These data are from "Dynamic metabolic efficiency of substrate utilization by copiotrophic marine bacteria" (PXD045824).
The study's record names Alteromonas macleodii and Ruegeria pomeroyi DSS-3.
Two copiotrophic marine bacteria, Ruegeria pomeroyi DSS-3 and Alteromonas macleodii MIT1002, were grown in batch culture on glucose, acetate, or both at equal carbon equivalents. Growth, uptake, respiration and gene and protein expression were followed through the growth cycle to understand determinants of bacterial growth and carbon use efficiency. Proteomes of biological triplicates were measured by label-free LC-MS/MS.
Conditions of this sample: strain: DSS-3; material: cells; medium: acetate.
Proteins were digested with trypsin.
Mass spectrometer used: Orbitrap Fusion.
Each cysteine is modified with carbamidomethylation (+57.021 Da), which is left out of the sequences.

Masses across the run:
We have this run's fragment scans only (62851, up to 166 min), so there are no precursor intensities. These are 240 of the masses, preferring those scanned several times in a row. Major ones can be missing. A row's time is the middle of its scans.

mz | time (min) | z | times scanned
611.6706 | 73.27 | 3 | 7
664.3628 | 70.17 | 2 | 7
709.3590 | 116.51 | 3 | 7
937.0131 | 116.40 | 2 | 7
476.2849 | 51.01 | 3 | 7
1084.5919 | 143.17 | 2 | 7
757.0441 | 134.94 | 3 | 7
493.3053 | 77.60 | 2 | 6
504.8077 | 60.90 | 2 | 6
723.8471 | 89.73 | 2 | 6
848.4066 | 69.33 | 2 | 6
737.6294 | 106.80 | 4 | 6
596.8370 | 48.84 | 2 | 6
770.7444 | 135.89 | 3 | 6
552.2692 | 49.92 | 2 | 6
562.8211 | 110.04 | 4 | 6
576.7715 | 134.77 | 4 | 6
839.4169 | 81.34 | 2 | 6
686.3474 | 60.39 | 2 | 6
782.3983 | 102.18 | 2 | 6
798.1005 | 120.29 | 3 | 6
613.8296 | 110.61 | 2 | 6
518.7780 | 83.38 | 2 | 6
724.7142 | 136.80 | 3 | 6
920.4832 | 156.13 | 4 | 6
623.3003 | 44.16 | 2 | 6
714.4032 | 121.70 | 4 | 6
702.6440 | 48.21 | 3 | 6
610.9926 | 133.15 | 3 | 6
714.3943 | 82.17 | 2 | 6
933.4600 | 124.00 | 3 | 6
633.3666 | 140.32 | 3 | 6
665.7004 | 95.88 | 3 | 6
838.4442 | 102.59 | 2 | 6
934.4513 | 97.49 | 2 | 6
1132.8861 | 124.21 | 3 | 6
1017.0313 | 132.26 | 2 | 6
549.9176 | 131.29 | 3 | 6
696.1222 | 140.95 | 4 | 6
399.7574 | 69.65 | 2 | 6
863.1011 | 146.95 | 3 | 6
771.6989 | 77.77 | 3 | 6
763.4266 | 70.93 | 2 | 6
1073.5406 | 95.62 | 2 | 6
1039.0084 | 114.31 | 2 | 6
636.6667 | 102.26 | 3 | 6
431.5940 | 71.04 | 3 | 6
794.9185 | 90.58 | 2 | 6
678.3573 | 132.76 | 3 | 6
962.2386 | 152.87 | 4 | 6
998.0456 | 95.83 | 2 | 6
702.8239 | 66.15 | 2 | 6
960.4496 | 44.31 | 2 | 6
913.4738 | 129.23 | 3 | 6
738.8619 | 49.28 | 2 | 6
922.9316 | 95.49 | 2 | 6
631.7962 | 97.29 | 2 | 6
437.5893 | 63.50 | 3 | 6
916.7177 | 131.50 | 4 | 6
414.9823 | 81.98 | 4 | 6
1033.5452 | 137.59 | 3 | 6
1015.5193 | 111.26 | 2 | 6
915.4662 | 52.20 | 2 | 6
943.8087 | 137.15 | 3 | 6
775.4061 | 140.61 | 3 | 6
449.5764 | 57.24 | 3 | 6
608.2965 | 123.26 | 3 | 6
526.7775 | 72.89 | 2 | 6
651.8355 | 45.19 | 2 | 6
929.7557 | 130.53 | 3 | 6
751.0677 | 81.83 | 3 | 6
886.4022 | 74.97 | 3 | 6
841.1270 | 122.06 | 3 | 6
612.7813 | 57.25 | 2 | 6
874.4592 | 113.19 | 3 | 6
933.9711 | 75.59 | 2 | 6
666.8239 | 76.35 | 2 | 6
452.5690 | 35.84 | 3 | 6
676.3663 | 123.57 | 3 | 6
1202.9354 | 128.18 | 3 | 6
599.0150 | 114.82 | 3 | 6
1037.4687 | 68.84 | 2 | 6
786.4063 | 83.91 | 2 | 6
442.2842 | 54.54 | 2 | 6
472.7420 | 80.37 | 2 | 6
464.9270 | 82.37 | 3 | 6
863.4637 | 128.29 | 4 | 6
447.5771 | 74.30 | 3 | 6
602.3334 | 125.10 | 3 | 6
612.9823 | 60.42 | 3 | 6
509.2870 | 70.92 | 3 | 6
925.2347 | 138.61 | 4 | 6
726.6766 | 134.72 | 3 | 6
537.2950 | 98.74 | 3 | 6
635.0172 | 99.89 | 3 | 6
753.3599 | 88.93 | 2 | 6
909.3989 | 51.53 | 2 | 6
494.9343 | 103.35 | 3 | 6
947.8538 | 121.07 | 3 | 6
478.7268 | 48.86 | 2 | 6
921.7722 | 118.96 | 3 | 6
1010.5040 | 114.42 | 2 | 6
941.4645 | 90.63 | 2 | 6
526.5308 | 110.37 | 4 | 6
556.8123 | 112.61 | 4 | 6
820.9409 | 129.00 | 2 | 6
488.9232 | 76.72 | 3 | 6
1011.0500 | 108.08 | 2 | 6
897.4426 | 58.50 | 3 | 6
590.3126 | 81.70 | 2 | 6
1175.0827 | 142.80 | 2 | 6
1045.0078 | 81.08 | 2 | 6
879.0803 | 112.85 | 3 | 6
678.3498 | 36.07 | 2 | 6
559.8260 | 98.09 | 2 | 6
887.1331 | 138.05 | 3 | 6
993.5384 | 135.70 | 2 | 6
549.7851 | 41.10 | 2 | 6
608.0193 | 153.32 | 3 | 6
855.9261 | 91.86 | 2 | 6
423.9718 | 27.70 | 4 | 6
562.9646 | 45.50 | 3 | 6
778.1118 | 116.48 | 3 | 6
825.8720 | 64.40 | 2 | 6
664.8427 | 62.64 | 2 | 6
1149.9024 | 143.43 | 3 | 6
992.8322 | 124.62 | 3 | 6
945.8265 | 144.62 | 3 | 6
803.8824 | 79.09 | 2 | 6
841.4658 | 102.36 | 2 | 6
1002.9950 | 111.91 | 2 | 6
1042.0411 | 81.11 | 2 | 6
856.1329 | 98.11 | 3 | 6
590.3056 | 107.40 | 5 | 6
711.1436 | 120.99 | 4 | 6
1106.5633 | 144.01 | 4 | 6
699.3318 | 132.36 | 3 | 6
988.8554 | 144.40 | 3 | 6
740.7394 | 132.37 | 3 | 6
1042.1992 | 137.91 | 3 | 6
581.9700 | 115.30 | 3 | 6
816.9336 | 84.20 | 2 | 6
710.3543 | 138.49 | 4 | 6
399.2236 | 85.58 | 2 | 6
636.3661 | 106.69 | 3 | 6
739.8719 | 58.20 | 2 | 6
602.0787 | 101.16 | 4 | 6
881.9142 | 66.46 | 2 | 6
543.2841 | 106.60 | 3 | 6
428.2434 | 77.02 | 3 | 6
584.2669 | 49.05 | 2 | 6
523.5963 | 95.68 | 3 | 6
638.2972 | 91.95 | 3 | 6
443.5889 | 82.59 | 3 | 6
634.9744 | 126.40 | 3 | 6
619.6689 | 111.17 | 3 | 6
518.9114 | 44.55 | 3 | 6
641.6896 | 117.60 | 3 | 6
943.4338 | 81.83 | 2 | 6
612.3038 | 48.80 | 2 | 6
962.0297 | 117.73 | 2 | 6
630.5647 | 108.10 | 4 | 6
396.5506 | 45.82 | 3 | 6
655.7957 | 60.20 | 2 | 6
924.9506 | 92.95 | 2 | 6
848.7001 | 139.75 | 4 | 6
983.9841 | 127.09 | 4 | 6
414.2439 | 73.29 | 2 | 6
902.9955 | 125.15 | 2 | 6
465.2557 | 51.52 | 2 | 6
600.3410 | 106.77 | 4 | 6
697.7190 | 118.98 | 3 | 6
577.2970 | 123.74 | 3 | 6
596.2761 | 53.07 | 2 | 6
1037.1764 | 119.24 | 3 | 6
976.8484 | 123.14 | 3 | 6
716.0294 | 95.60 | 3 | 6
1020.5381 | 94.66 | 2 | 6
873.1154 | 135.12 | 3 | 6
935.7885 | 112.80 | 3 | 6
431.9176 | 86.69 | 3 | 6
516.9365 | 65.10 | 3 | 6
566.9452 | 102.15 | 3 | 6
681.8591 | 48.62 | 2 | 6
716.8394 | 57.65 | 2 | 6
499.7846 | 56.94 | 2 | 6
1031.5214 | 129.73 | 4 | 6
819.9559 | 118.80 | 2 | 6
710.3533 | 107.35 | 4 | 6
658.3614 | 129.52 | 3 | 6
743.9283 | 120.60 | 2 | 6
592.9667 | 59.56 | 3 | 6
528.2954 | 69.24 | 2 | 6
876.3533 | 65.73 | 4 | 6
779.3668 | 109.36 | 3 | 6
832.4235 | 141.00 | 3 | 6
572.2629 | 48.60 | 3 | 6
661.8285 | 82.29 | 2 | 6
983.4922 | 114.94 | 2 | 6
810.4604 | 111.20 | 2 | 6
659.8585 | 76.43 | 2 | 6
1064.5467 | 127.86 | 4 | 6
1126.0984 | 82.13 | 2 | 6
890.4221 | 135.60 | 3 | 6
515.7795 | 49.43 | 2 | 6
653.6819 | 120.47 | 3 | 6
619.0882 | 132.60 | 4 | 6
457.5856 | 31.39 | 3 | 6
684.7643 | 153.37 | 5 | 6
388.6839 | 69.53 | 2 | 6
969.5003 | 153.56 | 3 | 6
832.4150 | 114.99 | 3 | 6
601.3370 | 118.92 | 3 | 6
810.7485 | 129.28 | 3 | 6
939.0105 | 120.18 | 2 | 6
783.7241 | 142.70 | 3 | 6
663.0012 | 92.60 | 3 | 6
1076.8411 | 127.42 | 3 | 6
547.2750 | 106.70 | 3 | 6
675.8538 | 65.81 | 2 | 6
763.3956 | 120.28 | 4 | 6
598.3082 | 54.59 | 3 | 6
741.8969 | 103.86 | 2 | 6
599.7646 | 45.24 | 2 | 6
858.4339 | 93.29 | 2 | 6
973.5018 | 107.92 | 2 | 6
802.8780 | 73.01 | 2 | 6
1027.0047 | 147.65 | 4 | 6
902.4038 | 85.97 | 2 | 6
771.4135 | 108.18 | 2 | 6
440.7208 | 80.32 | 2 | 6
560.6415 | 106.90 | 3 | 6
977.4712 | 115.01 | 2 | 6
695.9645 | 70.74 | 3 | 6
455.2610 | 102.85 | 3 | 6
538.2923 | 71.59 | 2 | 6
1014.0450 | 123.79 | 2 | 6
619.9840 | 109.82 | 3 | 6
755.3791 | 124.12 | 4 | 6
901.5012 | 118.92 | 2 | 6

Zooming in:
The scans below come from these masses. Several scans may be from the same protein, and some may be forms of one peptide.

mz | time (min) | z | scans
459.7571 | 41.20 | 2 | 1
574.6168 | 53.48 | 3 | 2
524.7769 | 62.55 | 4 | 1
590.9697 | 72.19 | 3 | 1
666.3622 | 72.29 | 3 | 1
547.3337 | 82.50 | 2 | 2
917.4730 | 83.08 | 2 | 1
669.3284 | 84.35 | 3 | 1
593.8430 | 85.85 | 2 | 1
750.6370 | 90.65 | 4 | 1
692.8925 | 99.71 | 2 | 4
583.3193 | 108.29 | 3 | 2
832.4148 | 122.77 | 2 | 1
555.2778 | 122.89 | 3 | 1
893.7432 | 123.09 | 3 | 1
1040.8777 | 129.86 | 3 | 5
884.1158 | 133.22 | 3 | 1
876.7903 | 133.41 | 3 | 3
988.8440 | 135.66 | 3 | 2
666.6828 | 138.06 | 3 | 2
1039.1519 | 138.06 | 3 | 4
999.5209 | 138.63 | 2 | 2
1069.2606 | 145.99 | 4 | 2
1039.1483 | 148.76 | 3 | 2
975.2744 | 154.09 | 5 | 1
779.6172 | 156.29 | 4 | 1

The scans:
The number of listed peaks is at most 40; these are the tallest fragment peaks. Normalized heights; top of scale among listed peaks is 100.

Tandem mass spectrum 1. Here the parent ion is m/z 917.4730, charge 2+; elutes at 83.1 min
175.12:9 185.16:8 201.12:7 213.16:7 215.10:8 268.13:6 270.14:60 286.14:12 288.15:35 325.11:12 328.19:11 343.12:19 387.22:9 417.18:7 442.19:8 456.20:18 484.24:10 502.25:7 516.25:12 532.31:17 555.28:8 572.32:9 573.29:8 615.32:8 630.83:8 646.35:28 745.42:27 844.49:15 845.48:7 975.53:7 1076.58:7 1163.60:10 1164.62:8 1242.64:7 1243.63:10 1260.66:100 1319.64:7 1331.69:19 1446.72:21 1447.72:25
Proposed sequence: SSIVDAPSTMVVNGTQVK picked at isotope +1
Confidence: 99%
Source protein: Glyceraldehyde-3-phosphate dehydrogenase (gap-4, Q5LLP4)
Peak identities: 1260.66 (y12), 270.14 (b3-H2O), 288.15 (b3), 646.35 (y6), 745.42 (y7), 1447.72 (y14 M+1), 1446.72 (y14), 1331.69 (y13), 532.31 (y5), 844.49 (y8), 286.14 (internal VDA), 516.25 (internal PSTMV), 328.19 (internal IVD), 1243.63 (y12-NH3), 484.24 (b5-H2O), 1163.60 (y11), 387.22 (b4), 615.32 (internal PSTMVV), 630.83 (y12²⁺), 215.10 (internal VD), 185.16 (internal IV-CO), 573.29 (b6), 555.28 (b6-H2O), 1076.58 (y10), 417.18 (internal PSTM), 975.53 (y9), 1242.64 (y12-H2O), 213.16 (internal IV), 502.25 (b5), 201.12 (internal SI)

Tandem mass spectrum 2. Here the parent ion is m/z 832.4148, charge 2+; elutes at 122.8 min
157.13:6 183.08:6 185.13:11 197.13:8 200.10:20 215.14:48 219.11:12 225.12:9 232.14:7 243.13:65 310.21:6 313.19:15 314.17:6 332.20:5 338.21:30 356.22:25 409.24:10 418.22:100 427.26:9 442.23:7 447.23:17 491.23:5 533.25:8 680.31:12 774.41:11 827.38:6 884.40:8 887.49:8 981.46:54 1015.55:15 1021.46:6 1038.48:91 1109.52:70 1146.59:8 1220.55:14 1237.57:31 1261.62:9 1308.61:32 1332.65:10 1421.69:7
Proposed sequence: ELLAQAGPGFFDWRG
Confidence: 99%
Source protein: Porphobilinogen deaminase (hemC, Q5LMB4)
Peak identities: 418.22 (y3), 1038.48 (y9), 1109.52 (y10), 243.13 (b2), 981.46 (y8), 215.14 (a2), 1308.61 (y12), 1237.57 (y11), 338.21 (b3-H2O), 356.22 (b3), 200.10 (internal AQ), 313.19 (internal LAQ), 1220.55 (y11-NH3), 680.31 (y5), 185.13 (internal LA), 409.24 (b4-H2O), 225.12 (b2-H2O), 427.26 (b4), 884.40 (y7), 533.25 (y4), 232.14 (y2), 1421.69 (y13), 827.38 (y6), 157.13 (internal LA-CO), 1021.46 (y9-NH3), 491.23 (y8²⁺)
Another precursor seems to contribute: FAIADMGAIVLDGSGAR, 2+, precursor 832.43. Ions: 219.11 (b2), 332.20 (b3), 447.23 (y5), 774.41 (y8), 887.49 (y9), 1015.55 (y11), 1146.59 (y12), 1261.62 (y13), 1332.65 (y14)

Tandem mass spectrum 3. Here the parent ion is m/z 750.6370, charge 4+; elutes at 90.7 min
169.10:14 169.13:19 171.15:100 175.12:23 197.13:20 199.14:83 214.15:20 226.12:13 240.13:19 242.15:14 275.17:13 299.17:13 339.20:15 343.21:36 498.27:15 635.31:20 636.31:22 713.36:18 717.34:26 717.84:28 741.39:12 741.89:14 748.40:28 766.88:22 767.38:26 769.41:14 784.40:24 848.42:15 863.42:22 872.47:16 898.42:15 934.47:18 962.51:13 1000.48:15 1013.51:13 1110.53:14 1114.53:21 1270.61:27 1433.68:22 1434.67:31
Proposed sequence: VVVSAPVKDGDTANIVYGVNHDIYEPAR picked at isotope +1
Confidence: 85%
Other candidates: other (15%)
Source protein: Glyceraldehyde-3-phosphate dehydrogenase (gap-4, Q5LLP4)
Peak identities: 171.15 (a2), 199.14 (b2), 343.21 (y3), 1434.67 (y12 M+1), 748.40 (y6), 717.84 (y12²⁺ M+1), 1270.61 (y11), 767.38 (y13²⁺ M+1), 717.34 (y12²⁺), 175.12 (y1), 766.88 (y13²⁺), 863.42 (y7), 1433.68 (y12), 636.31 (y5 M+1), 1114.53 (y9), 635.31 (y5), 197.13 (internal PV), 169.13 (internal PV-CO), 848.42 (y23³⁺), 1000.48 (y8), 169.10 (internal AP), 299.17 (internal ANI)

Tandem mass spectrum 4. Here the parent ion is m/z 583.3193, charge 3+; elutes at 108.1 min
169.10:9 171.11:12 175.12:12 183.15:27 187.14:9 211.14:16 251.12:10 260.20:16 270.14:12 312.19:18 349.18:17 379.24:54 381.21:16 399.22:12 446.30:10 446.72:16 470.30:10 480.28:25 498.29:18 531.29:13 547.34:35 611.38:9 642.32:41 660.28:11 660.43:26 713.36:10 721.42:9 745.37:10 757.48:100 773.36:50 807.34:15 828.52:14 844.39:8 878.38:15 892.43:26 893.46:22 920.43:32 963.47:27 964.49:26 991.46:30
Proposed sequence: INREEMFAPLTSVIK
Confidence: 99%
Source protein: Aldehyde dehydrogenase family protein (SPO3191, Q5LNL2)
Peak identities: 757.48 (y7), 379.24 (y7²⁺), 773.36 (b6), 642.32 (b5), 547.34 (y5), 920.43 (b7), 991.46 (b8), 963.47 (a8), 183.15 (internal PL-CO), 892.43 (a7), 660.43 (y6), 498.29 (internal PLTSV), 312.19 (internal PLT), 211.14 (internal PL), 260.20 (y2), 828.52 (y8), 399.22 (internal PLTS), 446.30 (y4), 745.37 (a6), 169.10 (internal AP), 611.38 (internal PLTSVI)

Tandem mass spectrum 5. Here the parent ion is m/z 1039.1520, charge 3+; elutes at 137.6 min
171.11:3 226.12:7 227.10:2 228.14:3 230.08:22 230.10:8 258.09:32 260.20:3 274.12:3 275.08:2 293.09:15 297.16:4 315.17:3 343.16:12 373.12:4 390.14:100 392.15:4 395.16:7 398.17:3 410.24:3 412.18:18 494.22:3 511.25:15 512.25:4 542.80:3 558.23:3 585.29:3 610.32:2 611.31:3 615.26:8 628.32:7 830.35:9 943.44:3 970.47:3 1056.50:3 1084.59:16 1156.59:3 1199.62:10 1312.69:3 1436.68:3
Proposed sequence: DNLSVVVDAGWITQETLCQGVTNGPAPCN
Confidence: 90%
Source protein: D-xylose-binding periplasmic protein (xylF, Q5LV41)
Peak identities: 390.14 (y3), 258.09 (internal PC), 230.08 (b2), 412.18 (b4-H2O), 293.09 (y2), 511.25 (b5-H2O), 343.16 (b3), 830.35 (y8), 230.10 (internal PC-CO), 615.26 (y6), 628.32 (b6), 226.12 (internal GPA), 373.12 (y3-NH3), 315.17 (a3), 970.47 (b10), 558.23 (y5), 274.12 (internal LC), 228.14 (internal NL), 611.31 (b6-NH3), 275.08 (y2-H2O), 610.32 (b6-H2O)

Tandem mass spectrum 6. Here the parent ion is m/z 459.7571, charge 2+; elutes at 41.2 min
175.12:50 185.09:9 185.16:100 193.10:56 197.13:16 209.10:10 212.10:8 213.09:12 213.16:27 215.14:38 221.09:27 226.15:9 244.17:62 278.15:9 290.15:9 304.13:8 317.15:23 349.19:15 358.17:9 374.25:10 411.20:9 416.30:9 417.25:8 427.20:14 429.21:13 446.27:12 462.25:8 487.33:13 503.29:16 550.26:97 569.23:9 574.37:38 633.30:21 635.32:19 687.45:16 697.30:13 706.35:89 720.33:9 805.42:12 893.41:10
Proposed sequence: LVAGTQAMK
Confidence: 99%
Source protein: Aldehyde dehydrogenase family protein (SPO3191, Q5LNL2)
Peak identities: 185.16 (a2), 706.35 (y7), 213.16 (b2), 635.32 (y6), 349.19 (y3), 805.42 (y8), 278.15 (y2), 358.17 (internal AGTQ)

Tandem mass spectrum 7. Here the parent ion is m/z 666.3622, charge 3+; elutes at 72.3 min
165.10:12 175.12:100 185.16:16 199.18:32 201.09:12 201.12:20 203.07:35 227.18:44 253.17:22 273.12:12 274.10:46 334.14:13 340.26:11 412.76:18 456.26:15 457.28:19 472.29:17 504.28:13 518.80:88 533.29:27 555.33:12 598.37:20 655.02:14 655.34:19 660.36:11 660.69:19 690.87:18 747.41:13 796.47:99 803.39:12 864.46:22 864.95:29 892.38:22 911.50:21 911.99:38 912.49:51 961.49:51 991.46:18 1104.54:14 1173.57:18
Proposed sequence: LRGEVLRPDGSEAITLDR
Confidence: 99%
Source protein: Porphobilinogen deaminase (hemC, Q5LMB4)
Peak identities: 175.12 (y1), 518.80 (b9²⁺), 912.49 (b17²⁺ M+1), 961.49 (y9), 274.10 (internal GSE), 911.99 (b17²⁺), 253.17 (b2-NH3), 864.46 (y16²⁺), 655.34 (b12²⁺), 660.69 (prec-NH3³⁺), 1173.57 (y11), 690.87 (b13²⁺), 412.76 (b7²⁺), 456.26 (b4), 747.41 (b14²⁺), 504.28 (y4), 201.09 (internal EA), 555.33 (b5), 273.12 (y2-NH3), 660.36 (prec-H2O³⁺)

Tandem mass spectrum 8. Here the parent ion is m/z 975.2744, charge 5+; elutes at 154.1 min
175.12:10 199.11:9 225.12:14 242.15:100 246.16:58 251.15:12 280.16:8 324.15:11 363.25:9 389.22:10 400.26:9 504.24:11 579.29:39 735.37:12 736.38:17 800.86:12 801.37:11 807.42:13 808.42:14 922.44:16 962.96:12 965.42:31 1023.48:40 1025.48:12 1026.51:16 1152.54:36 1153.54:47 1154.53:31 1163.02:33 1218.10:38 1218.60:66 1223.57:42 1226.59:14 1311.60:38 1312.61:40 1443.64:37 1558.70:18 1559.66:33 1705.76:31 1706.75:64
Proposed sequence: unknown

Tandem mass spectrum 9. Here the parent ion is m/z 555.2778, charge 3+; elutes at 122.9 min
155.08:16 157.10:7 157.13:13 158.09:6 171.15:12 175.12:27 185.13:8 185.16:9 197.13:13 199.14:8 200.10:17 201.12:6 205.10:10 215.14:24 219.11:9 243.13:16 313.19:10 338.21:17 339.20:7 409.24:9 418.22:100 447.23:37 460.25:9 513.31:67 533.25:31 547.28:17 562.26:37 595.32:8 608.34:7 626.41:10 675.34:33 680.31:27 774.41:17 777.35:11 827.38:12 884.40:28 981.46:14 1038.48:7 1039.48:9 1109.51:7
The same neutral mass as scan 2, at another charge and at about the same time. The peaks in common include that scan's y3, y4, y5, y6, y7, y8, y9 and y10.
Proposed sequence: ELLAQAGPGFFDWRG
Confidence: 99%
Source protein: Porphobilinogen deaminase (hemC, Q5LMB4)
Peak identities: 418.22 (y3), 533.25 (y4), 884.40 (y7), 680.31 (y5), 215.14 (a2), 338.21 (b3-H2O), 200.10 (internal AQ), 155.08 (internal GP), 243.13 (b2), 981.46 (y8), 157.13 (internal LA-CO), 827.38 (y6), 313.19 (internal LAQ), 409.24 (b4-H2O), 1039.48 (y9 M+1), 185.13 (internal LA), 1038.48 (y9), 1109.51 (y10), 608.34 (b6-H2O)
Another precursor seems to contribute: FAIADMGAIVLDGSGAR, 3+, precursor 555.29. Ions: 175.12 (y1), 219.11 (b2), 447.23 (y5), 562.26 (y6), 675.34 (y7), 774.41 (y8)

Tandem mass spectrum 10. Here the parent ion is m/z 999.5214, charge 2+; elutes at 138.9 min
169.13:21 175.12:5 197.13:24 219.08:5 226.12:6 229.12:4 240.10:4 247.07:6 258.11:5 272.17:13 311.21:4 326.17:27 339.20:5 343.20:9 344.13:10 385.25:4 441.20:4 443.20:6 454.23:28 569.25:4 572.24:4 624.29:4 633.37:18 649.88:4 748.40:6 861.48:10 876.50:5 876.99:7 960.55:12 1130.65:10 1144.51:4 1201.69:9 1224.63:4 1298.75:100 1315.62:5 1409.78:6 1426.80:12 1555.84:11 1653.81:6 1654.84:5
Proposed sequence: DMPVEQPAGLVLDTFLPR
Confidence: 99%
Source protein: Porphobilinogen deaminase (hemC, Q5LMB4)
Peak identities: 1298.75 (y12), 454.23 (internal PVEQ), 326.17 (internal PVE), 197.13 (internal PV), 169.13 (internal PV-CO), 633.37 (y5), 272.17 (y2), 960.55 (y8), 1426.80 (y13), 1555.84 (y14), 1130.65 (y10), 344.13 (b3), 861.48 (y7), 1201.69 (y11), 748.40 (y6), 1409.78 (y13-NH3), 443.20 (b4), 226.12 (internal QP), 247.07 (b2), 219.08 (a2), 258.11 (internal EQ), 175.12 (y1), 876.50 (y16²⁺), 339.20 (internal PAGL), 385.25 (y3), 572.24 (b5), 649.88 (y12²⁺), 229.12 (internal VE), 240.10 (internal EQ-H2O)

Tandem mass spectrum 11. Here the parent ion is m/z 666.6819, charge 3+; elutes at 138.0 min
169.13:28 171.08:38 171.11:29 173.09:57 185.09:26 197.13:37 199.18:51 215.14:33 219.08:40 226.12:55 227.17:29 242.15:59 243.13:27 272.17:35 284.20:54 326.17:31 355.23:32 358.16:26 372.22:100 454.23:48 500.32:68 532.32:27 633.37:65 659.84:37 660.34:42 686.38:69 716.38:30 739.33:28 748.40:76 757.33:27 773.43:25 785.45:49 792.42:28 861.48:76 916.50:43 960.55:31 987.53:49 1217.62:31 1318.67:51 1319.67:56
Same neutral mass as scan 10, at another charge. The peaks in common include that scan's y2, y5, y6, y7 and y8.
Proposed sequence: DMPVEQPAGLVLDTFLPR
Confidence: 90%
Source protein: Porphobilinogen deaminase (hemC, Q5LMB4)
Peak identities: 748.40 (y6), 861.48 (y7), 633.37 (y5), 242.15 (internal AGL), 226.12 (internal PAG), 454.23 (internal PVEQ), 219.08 (a2), 272.17 (y2), 960.55 (y8), 326.17 (internal PVE), 532.32 (y4)
Another precursor seems to contribute: TALEDASSVAGLLITTEAMVADKPQK, 4+, precursor 665.60. Ions: 173.09 (b2), 372.22 (y3), 500.32 (y4), 686.38 (y6), 785.45 (y7), 916.50 (y8), 987.53 (y9), 1217.62 (y11), 1318.67 (y12)

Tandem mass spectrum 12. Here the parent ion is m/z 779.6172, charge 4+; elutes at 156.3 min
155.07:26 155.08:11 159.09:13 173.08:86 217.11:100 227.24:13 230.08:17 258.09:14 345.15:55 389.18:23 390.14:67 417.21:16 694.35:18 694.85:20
Proposed sequence: DNLSVVVDAGWITQETLCQGVTNGPAPCN
Confidence: 60%
Other candidates: other (40%)
Source protein: D-xylose-binding periplasmic protein (xylF, Q5LV41), if the peptide is right
Peak identities: 390.14 (y3), 230.08 (b2), 159.09 (Imm-W)

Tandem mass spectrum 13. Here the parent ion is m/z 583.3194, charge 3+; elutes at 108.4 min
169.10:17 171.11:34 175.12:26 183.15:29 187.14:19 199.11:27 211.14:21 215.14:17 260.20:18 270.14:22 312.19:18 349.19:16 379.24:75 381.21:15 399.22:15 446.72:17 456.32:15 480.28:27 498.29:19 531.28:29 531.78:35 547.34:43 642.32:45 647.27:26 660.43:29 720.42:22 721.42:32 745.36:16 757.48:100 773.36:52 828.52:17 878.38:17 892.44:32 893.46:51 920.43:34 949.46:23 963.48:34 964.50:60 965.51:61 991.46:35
The same precursor as scan 4 and at about the same time. Recurring here: scan 4's b7, b8, y2, y5, y6, y7, y7²⁺ and y8.
Proposed sequence: INREEMFAPLTSVIK
Confidence: 99%
Source protein: Aldehyde dehydrogenase family protein (SPO3191, Q5LNL2)
Peak identities: 757.48 (y7), 379.24 (y7²⁺), 773.36 (b6), 642.32 (b5), 547.34 (y5), 991.46 (b8), 920.43 (b7), 660.43 (y6), 498.29 (internal PLTSV), 260.20 (y2), 312.19 (internal PLT), 828.52 (y8), 215.14 (y4-NH3²⁺), 399.22 (internal PLTS)

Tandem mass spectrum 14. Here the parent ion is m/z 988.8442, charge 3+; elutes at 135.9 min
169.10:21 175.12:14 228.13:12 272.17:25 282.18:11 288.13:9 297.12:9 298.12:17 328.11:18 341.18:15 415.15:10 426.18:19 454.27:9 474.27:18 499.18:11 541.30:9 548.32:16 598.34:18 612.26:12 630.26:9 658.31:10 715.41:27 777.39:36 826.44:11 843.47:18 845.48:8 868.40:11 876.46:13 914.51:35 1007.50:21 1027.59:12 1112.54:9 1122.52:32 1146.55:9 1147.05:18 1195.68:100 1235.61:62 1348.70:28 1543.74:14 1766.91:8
Proposed sequence: LNMAEVPATAISPDDMLPAIAQGAIGIER
Confidence: 90%
Source protein: Porphobilinogen deaminase (hemC, Q5LMB4)
Peak identities: 1195.68 (y12), 914.51 (y9), 715.41 (y7), 843.47 (y8), 328.11 (internal PDD), 474.27 (y4), 598.34 (y12²⁺), 341.18 (internal PATA), 175.12 (y1), 1027.59 (y10), 228.13 (b2), 282.18 (internal LPA), 826.44 (y8-NH3), 415.15 (internal SPDD), 454.27 (internal PATAI), 541.30 (y11-NH3²⁺), 1766.91 (y17)
Another precursor seems to contribute: SEGGADLILDMVGGDYIPR, 2+, precursor 989.48. Ions: 272.17 (y2), 548.32 (y4), 777.39 (y7), 876.46 (y8), 1007.50 (y9), 1122.52 (y10), 1235.61 (y11), 1348.70 (y12)

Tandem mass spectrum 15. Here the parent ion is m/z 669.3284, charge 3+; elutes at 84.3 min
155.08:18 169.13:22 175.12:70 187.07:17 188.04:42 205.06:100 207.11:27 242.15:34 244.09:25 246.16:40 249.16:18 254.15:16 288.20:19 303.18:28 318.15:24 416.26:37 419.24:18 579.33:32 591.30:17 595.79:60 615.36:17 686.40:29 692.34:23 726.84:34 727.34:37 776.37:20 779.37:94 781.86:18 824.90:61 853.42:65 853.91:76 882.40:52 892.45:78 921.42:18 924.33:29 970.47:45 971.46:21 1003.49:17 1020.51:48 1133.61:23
Proposed sequence: ADLGPVFDSRDTGELEQR picked at isotope +1
Confidence: 90%
Source protein: RES domain-containing protein (SPOA0142, Q5LL85)
Peak identities: 175.12 (y1), 824.90 (y14²⁺), 595.79 (y10²⁺), 727.34 (y12²⁺ M+1), 726.84 (y12²⁺), 303.18 (y2), 776.37 (y13²⁺), 187.07 (b2), 254.15 (internal GPV)

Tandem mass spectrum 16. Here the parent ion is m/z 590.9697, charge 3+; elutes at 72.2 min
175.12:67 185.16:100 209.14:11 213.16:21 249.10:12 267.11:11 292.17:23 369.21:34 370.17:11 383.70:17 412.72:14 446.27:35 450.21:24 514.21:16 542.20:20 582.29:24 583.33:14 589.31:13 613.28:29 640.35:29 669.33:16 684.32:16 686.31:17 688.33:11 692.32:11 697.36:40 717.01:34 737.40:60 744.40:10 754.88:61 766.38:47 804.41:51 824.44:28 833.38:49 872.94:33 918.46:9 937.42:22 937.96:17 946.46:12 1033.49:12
Proposed sequence: EDVRDAFISPGHSAIR picked at isotope +1
Confidence: 99%
Source protein: Porphobilinogen deaminase (hemC, Q5LMB4)
Peak identities: 175.12 (y1), 737.40 (y7), 833.38 (b7), 446.27 (y4), 369.21 (y7²⁺), 640.35 (y6), 824.44 (y8), 450.21 (internal PGHSA), 292.17 (y5²⁺), 686.31 (b6), 412.72 (y8²⁺), 583.33 (y5), 946.46 (b8), 1033.49 (b9), 918.46 (a8)

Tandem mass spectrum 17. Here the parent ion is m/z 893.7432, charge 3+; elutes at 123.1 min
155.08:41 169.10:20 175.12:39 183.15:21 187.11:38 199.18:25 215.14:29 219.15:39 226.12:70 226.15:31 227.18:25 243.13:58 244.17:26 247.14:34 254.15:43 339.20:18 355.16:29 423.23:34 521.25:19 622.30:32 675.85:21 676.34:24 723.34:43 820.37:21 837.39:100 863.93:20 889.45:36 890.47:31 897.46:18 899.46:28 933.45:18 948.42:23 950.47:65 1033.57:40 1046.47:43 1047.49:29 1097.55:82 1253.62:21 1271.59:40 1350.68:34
Proposed sequence: LEMPQEGYYMSPGVFLNTTNTMR
Confidence: 99%
Source protein: Aldehyde dehydrogenase family protein (SPO3191, Q5LNL2)
Peak identities: 837.39 (y7), 1097.55 (y9), 226.12 (internal PQ), 950.47 (y8), 243.13 (b2), 254.15 (internal PGV), 723.34 (y6), 155.08 (internal PG), 175.12 (y1), 219.15 (internal VF-CO), 1350.68 (y12), 247.14 (internal VF), 622.30 (y5), 215.14 (a2), 355.16 (internal PQE), 948.42 (b8), 1253.62 (y11), 675.85 (y12²⁺), 820.37 (y7-NH3), 521.25 (y4), 933.45 (y8-NH3)

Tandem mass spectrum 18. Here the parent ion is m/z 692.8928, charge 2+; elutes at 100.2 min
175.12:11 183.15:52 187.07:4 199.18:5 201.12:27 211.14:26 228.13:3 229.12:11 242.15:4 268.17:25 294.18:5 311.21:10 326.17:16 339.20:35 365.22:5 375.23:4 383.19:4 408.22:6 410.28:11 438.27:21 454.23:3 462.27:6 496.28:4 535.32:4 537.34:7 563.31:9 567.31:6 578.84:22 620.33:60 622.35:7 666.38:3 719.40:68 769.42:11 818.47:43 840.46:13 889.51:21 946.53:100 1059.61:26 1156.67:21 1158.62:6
Proposed sequence: DLPLGAVVGTSSLR
Confidence: 99%
Source protein: Porphobilinogen deaminase (hemC, Q5LMB4)
Peak identities: 946.53 (y10), 719.40 (y7), 620.33 (y6), 183.15 (internal LP-CO), 818.47 (y8), 339.20 (internal PLGA), 201.12 (a2), 211.14 (internal LP), 1059.61 (y11), 268.17 (internal PLG), 578.84 (y12²⁺), 1156.67 (y12), 438.27 (internal PLGAV), 889.51 (y9), 326.17 (b3), 175.12 (y1), 229.12 (b2), 563.31 (y5), 537.34 (internal PLGAVV), 462.27 (y4), 567.31 (b6), 242.15 (internal LGA), 375.23 (y3), 496.28 (b5), 228.13 (internal GAV), 666.38 (b7)
Another precursor seems to contribute: ADDNMAFSGLAFK, 2+, precursor 693.82. Ions: 187.07 (b2), 294.18 (y2), 365.22 (y3), 622.35 (y6), 769.42 (y7), 840.46 (y8)

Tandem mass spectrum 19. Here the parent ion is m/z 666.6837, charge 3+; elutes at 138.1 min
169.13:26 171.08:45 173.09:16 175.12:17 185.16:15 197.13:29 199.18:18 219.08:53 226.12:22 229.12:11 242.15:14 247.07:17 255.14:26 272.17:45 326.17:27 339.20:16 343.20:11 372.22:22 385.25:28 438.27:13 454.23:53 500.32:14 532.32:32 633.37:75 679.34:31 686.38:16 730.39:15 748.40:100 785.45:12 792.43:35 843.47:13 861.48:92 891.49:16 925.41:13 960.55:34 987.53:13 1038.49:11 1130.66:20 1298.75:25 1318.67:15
Same neutral mass as scan 10, at another charge. The peaks in common include scan 10's y2, y3, y5, y6, y7, y8, y10 and y12.
Proposed sequence: DMPVEQPAGLVLDTFLPR
Confidence: 99%
Source protein: Porphobilinogen deaminase (hemC, Q5LMB4)
Peak identities: 748.40 (y6), 861.48 (y7), 633.37 (y5), 454.23 (internal PVEQ), 219.08 (a2), 272.17 (y2), 960.55 (y8), 532.32 (y4), 197.13 (internal PV), 385.25 (y3), 326.17 (internal PVE), 255.14 (y2-NH3), 169.13 (internal PV-CO), 1298.75 (y12), 226.12 (internal QP), 1130.66 (y10), 247.07 (b2), 175.12 (y1), 339.20 (internal PAGL), 730.39 (y6-H2O), 242.15 (internal AGL), 843.47 (y7-H2O), 438.27 (internal PAGLV), 925.41 (b9), 229.12 (internal VE), 1038.49 (b10)
Another precursor seems to contribute: TALEDASSVAGLLITTEAMVADKPQK, 4+, precursor 665.60. Ions: 173.09 (b2), 372.22 (y3), 500.32 (y4), 686.38 (y6), 785.45 (y7), 987.53 (y9), 1318.67 (y12)

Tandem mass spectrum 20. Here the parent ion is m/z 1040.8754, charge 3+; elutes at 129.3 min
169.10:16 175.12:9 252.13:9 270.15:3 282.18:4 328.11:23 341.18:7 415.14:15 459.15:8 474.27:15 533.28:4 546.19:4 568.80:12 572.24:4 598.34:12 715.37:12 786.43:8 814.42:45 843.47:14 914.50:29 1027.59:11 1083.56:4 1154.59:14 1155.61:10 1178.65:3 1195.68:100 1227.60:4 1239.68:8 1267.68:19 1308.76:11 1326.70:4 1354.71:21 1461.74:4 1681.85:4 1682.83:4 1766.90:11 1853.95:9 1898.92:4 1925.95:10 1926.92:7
Against scan 14, the neutral mass is about 156.09 Da heavier. Recurring here: that scan's y1, y4, y8, y9, y10, y12, y12²⁺ and y17.
Proposed sequence: RLNMAEVPATAISPDDMLPAIAQGAIGIER
Confidence: 90%
Source protein: Porphobilinogen deaminase (hemC, Q5LMB4)
Peak identities: 1195.68 (y12), 814.42 (b7), 914.50 (y9), 328.11 (internal PDD), 1354.71 (b13), 1267.68 (b12), 169.10 (internal PA), 415.14 (internal SPDD), 474.27 (y4), 843.47 (y8), 1154.59 (b11), 568.80 (b11-H2O²⁺), 598.34 (y12²⁺), 1766.90 (y17), 1308.76 (y13), 1027.59 (y10), 1925.95 (b18), 252.13 (internal PAT-H2O), 175.12 (y1), 1853.95 (y18), 459.15 (internal PDDM), 786.43 (a7), 1239.68 (a12), 341.18 (internal PATA), 282.18 (internal LPA), 572.24 (internal PDDML), 1083.56 (b10), 533.28 (b10-H2O²⁺), 270.15 (internal PAT), 1178.65 (y12-NH3)

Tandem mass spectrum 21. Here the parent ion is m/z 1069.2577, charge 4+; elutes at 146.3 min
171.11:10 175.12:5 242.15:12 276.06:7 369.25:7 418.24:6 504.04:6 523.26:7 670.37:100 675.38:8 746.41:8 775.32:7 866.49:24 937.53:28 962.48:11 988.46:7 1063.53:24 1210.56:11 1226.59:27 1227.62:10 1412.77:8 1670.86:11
Proposed sequence: unassigned
Seems to contain ions of: VAALLSGDVDFIAPVPPTDLK, 2+, precursor 1069.59. Ions: 171.11 (b2), 242.15 (b3), 670.37 (y6), 866.49 (y8), 937.53 (y9), 1670.86 (y16)

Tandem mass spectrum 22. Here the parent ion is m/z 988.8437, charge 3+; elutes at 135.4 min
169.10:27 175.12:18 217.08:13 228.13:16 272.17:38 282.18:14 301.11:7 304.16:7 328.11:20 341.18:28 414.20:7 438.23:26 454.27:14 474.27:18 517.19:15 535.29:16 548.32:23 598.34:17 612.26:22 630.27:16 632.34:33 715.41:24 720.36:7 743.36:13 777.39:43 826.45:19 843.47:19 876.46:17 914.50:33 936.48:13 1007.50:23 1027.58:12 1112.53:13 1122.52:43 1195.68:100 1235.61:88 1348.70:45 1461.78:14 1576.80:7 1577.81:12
Same precursor as scan 14. The peaks in common include scan 14's y1, y4, y7, y8, y9, y10, y12 and y12²⁺.
Proposed sequence: LNMAEVPATAISPDDMLPAIAQGAIGIER
Confidence: 90%
Source protein: Porphobilinogen deaminase (hemC, Q5LMB4)
Peak identities: 1195.68 (y12), 914.50 (y9), 341.18 (internal PATA), 715.41 (y7), 328.11 (internal PDD), 826.45 (y8-NH3), 843.47 (y8), 175.12 (y1), 474.27 (y4), 598.34 (y12²⁺), 228.13 (b2), 282.18 (internal LPA), 454.27 (internal PATAI), 1027.58 (y10), 304.16 (y2)
Another precursor seems to contribute: SEGGADLILDMVGGDYIPR, 2+, precursor 989.48. Ions: 217.08 (b2), 272.17 (y2), 517.19 (b6), 548.32 (y4), 630.27 (b7), 720.36 (y6), 743.36 (b8), 777.39 (y7), 876.46 (y8), 1007.50 (y9), 1122.52 (y10), 1235.61 (y11), 1348.70 (y12), 1461.78 (y13), 1576.80 (y14)

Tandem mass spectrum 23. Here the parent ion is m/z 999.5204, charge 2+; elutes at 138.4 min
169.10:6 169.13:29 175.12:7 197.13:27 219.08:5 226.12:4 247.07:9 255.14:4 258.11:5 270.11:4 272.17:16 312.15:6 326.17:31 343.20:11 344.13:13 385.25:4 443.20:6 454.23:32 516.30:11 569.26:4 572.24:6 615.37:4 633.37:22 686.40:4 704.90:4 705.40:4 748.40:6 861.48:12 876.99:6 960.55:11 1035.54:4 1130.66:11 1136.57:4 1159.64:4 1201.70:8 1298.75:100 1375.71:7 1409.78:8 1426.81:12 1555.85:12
The same precursor as scan 10 and at about the same time. The peaks in common include that scan's y6, y7, y8, y10, y11, y12, y13 and y14.
Proposed sequence: DMPVEQPAGLVLDTFLPR
Confidence: 99%
Source protein: Porphobilinogen deaminase (hemC, Q5LMB4)
Peak identities: 1298.75 (y12), 454.23 (internal PVEQ), 326.17 (internal PVE), 169.13 (internal PV-CO), 197.13 (internal PV), 633.37 (y5), 272.17 (y2), 344.13 (b3), 861.48 (y7), 1555.85 (y14), 1426.81 (y13), 960.55 (y8), 1130.66 (y10), 247.07 (b2), 1201.70 (y11), 1409.78 (y13-NH3), 175.12 (y1), 748.40 (y6), 572.24 (b5), 443.20 (b4), 169.10 (internal PA), 219.08 (a2), 258.11 (internal EQ), 226.12 (internal QP), 615.37 (y5-H2O), 705.40 (y13-H2O²⁺ M+1), 704.90 (y13-H2O²⁺), 385.25 (y3), 255.14 (y2-NH3)

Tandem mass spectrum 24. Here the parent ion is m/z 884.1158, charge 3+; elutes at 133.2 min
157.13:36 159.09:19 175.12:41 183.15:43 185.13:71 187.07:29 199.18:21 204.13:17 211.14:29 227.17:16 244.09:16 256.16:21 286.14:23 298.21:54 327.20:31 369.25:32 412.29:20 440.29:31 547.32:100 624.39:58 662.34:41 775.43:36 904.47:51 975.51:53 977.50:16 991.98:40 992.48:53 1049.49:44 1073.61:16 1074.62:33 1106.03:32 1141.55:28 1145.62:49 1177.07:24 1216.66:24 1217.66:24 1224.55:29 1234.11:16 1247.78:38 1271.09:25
Proposed sequence: ALLAALDGSCETPIAGLAELDGTTLR with a sodium ion in place of a proton (+21.982 Da); the site is not settled
Confidence: 90%
Source protein: Porphobilinogen deaminase (hemC, Q5LMB4)
Peak identities: 547.32 (y5), 185.13 (b2), 298.21 (b3), 992.48 (y19²⁺ M+1), 975.51 (y9), 904.47 (y8), 1145.62 (y11), 1049.49 (y20²⁺), 183.15 (internal PI-CO), 175.12 (y1), 662.34 (y6), 991.98 (y19²⁺), 157.13 (a2), 775.43 (y7), 1106.03 (y21²⁺), 369.25 (b4), 440.29 (b5), 1224.55 (b12), 211.14 (internal PI), 1141.55 (y22²⁺), 1217.66 (y12 M+1), 1177.07 (y23²⁺), 1216.66 (y12), 286.14 (internal LDG), 199.18 (internal LL-CO), 256.16 (internal LAA), 412.29 (a5), 227.17 (internal LL)

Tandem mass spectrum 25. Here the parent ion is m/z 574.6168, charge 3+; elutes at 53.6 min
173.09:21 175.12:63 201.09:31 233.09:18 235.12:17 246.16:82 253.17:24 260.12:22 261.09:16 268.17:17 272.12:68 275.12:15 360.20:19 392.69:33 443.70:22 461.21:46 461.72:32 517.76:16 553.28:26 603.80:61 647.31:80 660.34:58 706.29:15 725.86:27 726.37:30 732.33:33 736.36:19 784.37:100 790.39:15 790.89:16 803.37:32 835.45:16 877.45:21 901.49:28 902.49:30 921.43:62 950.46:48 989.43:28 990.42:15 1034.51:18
Proposed sequence: AAEMLTAIHHGETGQR
Confidence: 99%
Source protein: Porphobilinogen deaminase (hemC, Q5LMB4)
Peak identities: 784.37 (y7), 647.31 (y6), 272.12 (b3), 175.12 (y1), 921.43 (y8), 603.80 (y11²⁺), 660.34 (y12²⁺), 392.69 (y7²⁺), 201.09 (internal AE), 726.37 (y13²⁺ M+1), 725.86 (y13²⁺), 553.28 (y10²⁺), 173.09 (internal TA), 360.20 (y3), 1034.51 (y9), 233.09 (internal EM-CO), 261.09 (internal EM), 517.76 (y9²⁺), 275.12 (internal HH)

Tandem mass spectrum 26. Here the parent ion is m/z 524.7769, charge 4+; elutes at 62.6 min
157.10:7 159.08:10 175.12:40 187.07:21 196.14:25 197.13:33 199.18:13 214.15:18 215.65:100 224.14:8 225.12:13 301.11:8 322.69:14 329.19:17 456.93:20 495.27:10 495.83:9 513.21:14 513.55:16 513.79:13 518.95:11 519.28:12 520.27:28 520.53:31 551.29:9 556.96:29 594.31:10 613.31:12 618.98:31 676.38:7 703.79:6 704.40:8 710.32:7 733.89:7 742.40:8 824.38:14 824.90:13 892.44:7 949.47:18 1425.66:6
Proposed sequence: QLGENADSVRPGVEVDVRR
Confidence: 99%
Source protein: Aldehyde dehydrogenase family protein (SPO3191, Q5LNL2)
Peak identities: 215.65 (y3²⁺), 175.12 (y1), 618.98 (y17³⁺), 520.53 (prec-NH3⁴⁺), 556.96 (y15³⁺), 520.27 (prec-H2O⁴⁺), 187.07 (internal GE), 456.93 (y12³⁺), 214.15 (a2), 322.69 (y5²⁺), 513.79 (y9²⁺), 225.12 (b2-NH3), 824.90 (b16-H2O²⁺), 519.28 (y14³⁺ M+1), 518.95 (y14³⁺), 159.08 (internal GE-CO), 495.27 (y13³⁺), 224.14 (b2-H2O), 301.11 (internal GEN), 742.40 (y13²⁺), 733.89 (y13-NH3²⁺), 710.32 (b7-H2O), 157.10 (internal GV), 676.38 (y12-NH3²⁺)

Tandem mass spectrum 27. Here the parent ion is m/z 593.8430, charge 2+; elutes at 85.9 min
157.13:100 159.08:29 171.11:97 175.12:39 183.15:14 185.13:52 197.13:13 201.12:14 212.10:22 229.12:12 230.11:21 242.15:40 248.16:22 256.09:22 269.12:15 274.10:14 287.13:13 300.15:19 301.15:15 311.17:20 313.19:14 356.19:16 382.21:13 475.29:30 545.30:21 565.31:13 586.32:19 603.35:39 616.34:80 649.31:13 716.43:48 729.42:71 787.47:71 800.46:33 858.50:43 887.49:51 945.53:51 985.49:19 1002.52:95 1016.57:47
Proposed sequence: GIASAAIQNLTK
Confidence: 99%
Source protein: Aldehyde dehydrogenase family protein (SPO3191, Q5LNL2)
Peak identities: 171.11 (b2), 787.47 (y7), 945.53 (y9), 716.43 (y6), 1016.57 (y10), 858.50 (y8), 242.15 (b3), 603.35 (y5), 475.29 (y4), 248.16 (y2), 212.10 (internal ASA-H2O), 230.11 (internal ASA), 311.17 (b4-H2O), 586.32 (y5-NH3), 356.19 (internal IQN), 301.15 (internal ASAA), 313.19 (internal AIQ), 382.21 (b5-H2O)
Another precursor seems to contribute: ALDSALAQIER, 2+, precursor 593.82. Ions: 175.12 (y1), 185.13 (b2), 300.15 (b3), 545.30 (y4), 616.34 (y5), 729.42 (y6), 800.46 (y7), 887.49 (y8), 1002.52 (y9)

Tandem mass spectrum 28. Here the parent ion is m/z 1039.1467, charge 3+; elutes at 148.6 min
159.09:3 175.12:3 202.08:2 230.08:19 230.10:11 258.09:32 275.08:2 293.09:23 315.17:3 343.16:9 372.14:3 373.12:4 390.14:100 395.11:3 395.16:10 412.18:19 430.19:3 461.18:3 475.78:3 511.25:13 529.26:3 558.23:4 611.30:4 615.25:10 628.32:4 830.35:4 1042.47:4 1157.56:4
The same precursor as scan 5, but 11 min later. Shared peaks include that scan's b2, b3, b6, y2, y3, y5, y6 and y8.
Proposed sequence: DNLSVVVDAGWITQETLCQGVTNGPAPCN
Confidence: 90%
Source protein: D-xylose-binding periplasmic protein (xylF, Q5LV41)
Peak identities: 390.14 (y3), 258.09 (internal PC), 293.09 (y2), 230.08 (b2), 412.18 (b4-H2O), 511.25 (b5-H2O), 230.10 (internal PC-CO), 615.25 (y6), 343.16 (b3), 628.32 (b6), 373.12 (y3-NH3), 611.30 (b6-NH3), 830.35 (y8), 558.23 (y5), 529.26 (b5), 315.17 (a3), 461.18 (y4), 430.19 (b4), 159.09 (Imm-W), 372.14 (y3-H2O), 202.08 (a2), 275.08 (y2-H2O)

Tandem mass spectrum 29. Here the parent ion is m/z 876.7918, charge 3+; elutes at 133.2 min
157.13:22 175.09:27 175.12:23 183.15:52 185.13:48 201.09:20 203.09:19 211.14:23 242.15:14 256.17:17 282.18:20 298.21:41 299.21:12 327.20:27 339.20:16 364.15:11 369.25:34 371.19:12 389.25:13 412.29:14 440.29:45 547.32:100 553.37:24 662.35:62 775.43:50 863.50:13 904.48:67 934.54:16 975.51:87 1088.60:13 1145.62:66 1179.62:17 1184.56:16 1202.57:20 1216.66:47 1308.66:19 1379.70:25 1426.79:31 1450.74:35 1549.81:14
Relative to scan 24, the neutral mass is about 21.97 Da lighter. Recurring here: that scan's y1, y5, y6, y7, y8, y9, y11 and y12. Shifted by that mass: that scan's b12 to 1202.57.
Proposed sequence: ALLAALDGSCETPIAGLAELDGTTLR
Confidence: 99%
Source protein: Porphobilinogen deaminase (hemC, Q5LMB4)
Peak identities: 547.32 (y5), 975.51 (y9), 904.48 (y8), 1145.62 (y11), 662.35 (y6), 183.15 (internal PI-CO), 775.43 (y7), 185.13 (b2), 1216.66 (y12), 440.29 (b5), 298.21 (b3), 369.25 (b4), 1426.79 (y14), 553.37 (b6), 211.14 (internal PI), 175.12 (y1), 157.13 (a2), 282.18 (internal PIA), 1202.57 (b12), 201.09 (internal AE), 256.17 (internal LAA), 339.20 (internal PIAG), 1184.56 (b12-H2O), 412.29 (a5), 242.15 (internal IAG), 389.25 (y3), 1088.60 (y10), 371.19 (internal AALD)
Another precursor seems to contribute: AMTDFASASAEVAAENMAAFAEVAKK, 3+, precursor 877.75. Ions: 203.09 (b2), 863.50 (y8), 934.54 (y9), 1179.62 (y11), 1308.66 (y12), 1379.70 (y13), 1450.74 (y14), 1549.81 (y15)

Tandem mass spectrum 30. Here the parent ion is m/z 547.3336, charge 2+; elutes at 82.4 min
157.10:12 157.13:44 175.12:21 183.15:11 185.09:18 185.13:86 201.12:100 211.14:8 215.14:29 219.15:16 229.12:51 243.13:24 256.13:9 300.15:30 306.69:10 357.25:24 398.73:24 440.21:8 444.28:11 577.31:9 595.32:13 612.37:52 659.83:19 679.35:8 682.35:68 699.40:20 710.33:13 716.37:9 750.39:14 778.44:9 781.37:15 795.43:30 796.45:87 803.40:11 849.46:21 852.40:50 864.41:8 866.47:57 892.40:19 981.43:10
Proposed sequence: IALPSPASPLK
Confidence: 99%
Source protein: Porphobilinogen deaminase (hemC, Q5LMB4)
Peak identities: 796.45 (y8), 185.13 (b2), 612.37 (y6), 157.13 (a2), 398.73 (y8²⁺), 357.25 (y3), 699.40 (y7), 444.28 (y4), 306.69 (y6²⁺), 256.13 (internal SPA), 778.44 (y8-H2O), 440.21 (internal PSPAS)
Another precursor seems to contribute: DIAISSYGIR, 2+, precursor 547.80. Ions: 175.12 (y1), 229.12 (b2), 300.15 (b3), 595.32 (y5), 682.35 (y6), 795.43 (y7), 866.47 (y8)

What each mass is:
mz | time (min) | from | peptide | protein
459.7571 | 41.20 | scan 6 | LVAGTQAMK | Aldehyde dehydrogenase family protein (Q5LNL2)
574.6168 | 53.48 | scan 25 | AAEMLTAIHHGETGQR | hemC
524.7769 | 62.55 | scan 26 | QLGENADSVRPGVEVDVRR | Aldehyde dehydrogenase family protein (Q5LNL2)
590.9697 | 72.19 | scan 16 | EDVRDAFISPGHSAIR picked at isotope +1 | hemC
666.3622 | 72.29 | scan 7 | LRGEVLRPDGSEAITLDR | hemC
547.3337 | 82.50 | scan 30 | IALPSPASPLK | hemC
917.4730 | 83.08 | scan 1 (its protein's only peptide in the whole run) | SSIVDAPSTMVVNGTQVK picked at isotope +1 | gap-4 (rests on one peptide)
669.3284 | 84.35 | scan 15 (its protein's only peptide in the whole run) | ADLGPVFDSRDTGELEQR picked at isotope +1 | RES domain-containing protein (Q5LL85) (rests on one peptide)
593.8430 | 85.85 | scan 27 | GIASAAIQNLTK | Aldehyde dehydrogenase family protein (Q5LNL2)
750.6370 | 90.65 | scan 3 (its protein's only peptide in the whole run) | VVVSAPVKDGDTANIVYGVNHDIYEPAR picked at isotope +1 | gap-4 (rests on one peptide)
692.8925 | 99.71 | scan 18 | DLPLGAVVGTSSLR | hemC
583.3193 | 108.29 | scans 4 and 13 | INREEMFAPLTSVIK | Aldehyde dehydrogenase family protein (Q5LNL2)
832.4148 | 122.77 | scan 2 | ELLAQAGPGFFDWRG | hemC
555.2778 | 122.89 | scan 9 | ELLAQAGPGFFDWRG | hemC
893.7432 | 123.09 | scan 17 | LEMPQEGYYMSPGVFLNTTNTMR | Aldehyde dehydrogenase family protein (Q5LNL2)
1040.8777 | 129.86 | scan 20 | RLNMAEVPATAISPDDMLPAIAQGAIGIER | hemC
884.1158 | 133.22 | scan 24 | ALLAALDGSCETPIAGLAELDGTTLR with a sodium ion in place of a proton (+21.982 Da); the site is not settled | hemC
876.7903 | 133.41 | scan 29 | ALLAALDGSCETPIAGLAELDGTTLR | hemC
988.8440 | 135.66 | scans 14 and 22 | LNMAEVPATAISPDDMLPAIAQGAIGIER | hemC
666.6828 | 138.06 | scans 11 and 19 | DMPVEQPAGLVLDTFLPR | hemC
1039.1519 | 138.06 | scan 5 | DNLSVVVDAGWITQETLCQGVTNGPAPCN | xylF
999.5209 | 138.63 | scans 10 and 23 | DMPVEQPAGLVLDTFLPR | hemC
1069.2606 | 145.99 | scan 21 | no label | -
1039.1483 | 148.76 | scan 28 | DNLSVVVDAGWITQETLCQGVTNGPAPCN | xylF
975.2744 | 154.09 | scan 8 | no label | -
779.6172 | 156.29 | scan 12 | DNLSVVVDAGWITQETLCQGVTNGPAPCN (uncertain) | xylF, if the peptide is right

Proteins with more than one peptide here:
- Scans 1 and 3: 2 peptides of Glyceraldehyde-3-phosphate dehydrogenase (gap-4, Q5LLP4). These scans cover residues 114-141 and 289-306 of its 332 residues.
- Scans 2, 7, 9, 10, 11, 14, 16, 18, 19, 20, 22, 23, 24, 25, 29 and 30: 10 peptides of Porphobilinogen deaminase (hemC, Q5LMB4). These scans cover residues 3-13, 96-143, 188-217, 224-239, 245-288 and 305-319 of its 319 residues.
- Scans 4, 6, 13, 17, 26 and 27: 5 peptides of Aldehyde dehydrogenase family protein (SPO3191, Q5LNL2). These scans cover residues 119-137, 233-244, 302-310 and 354-391 of its 483 residues.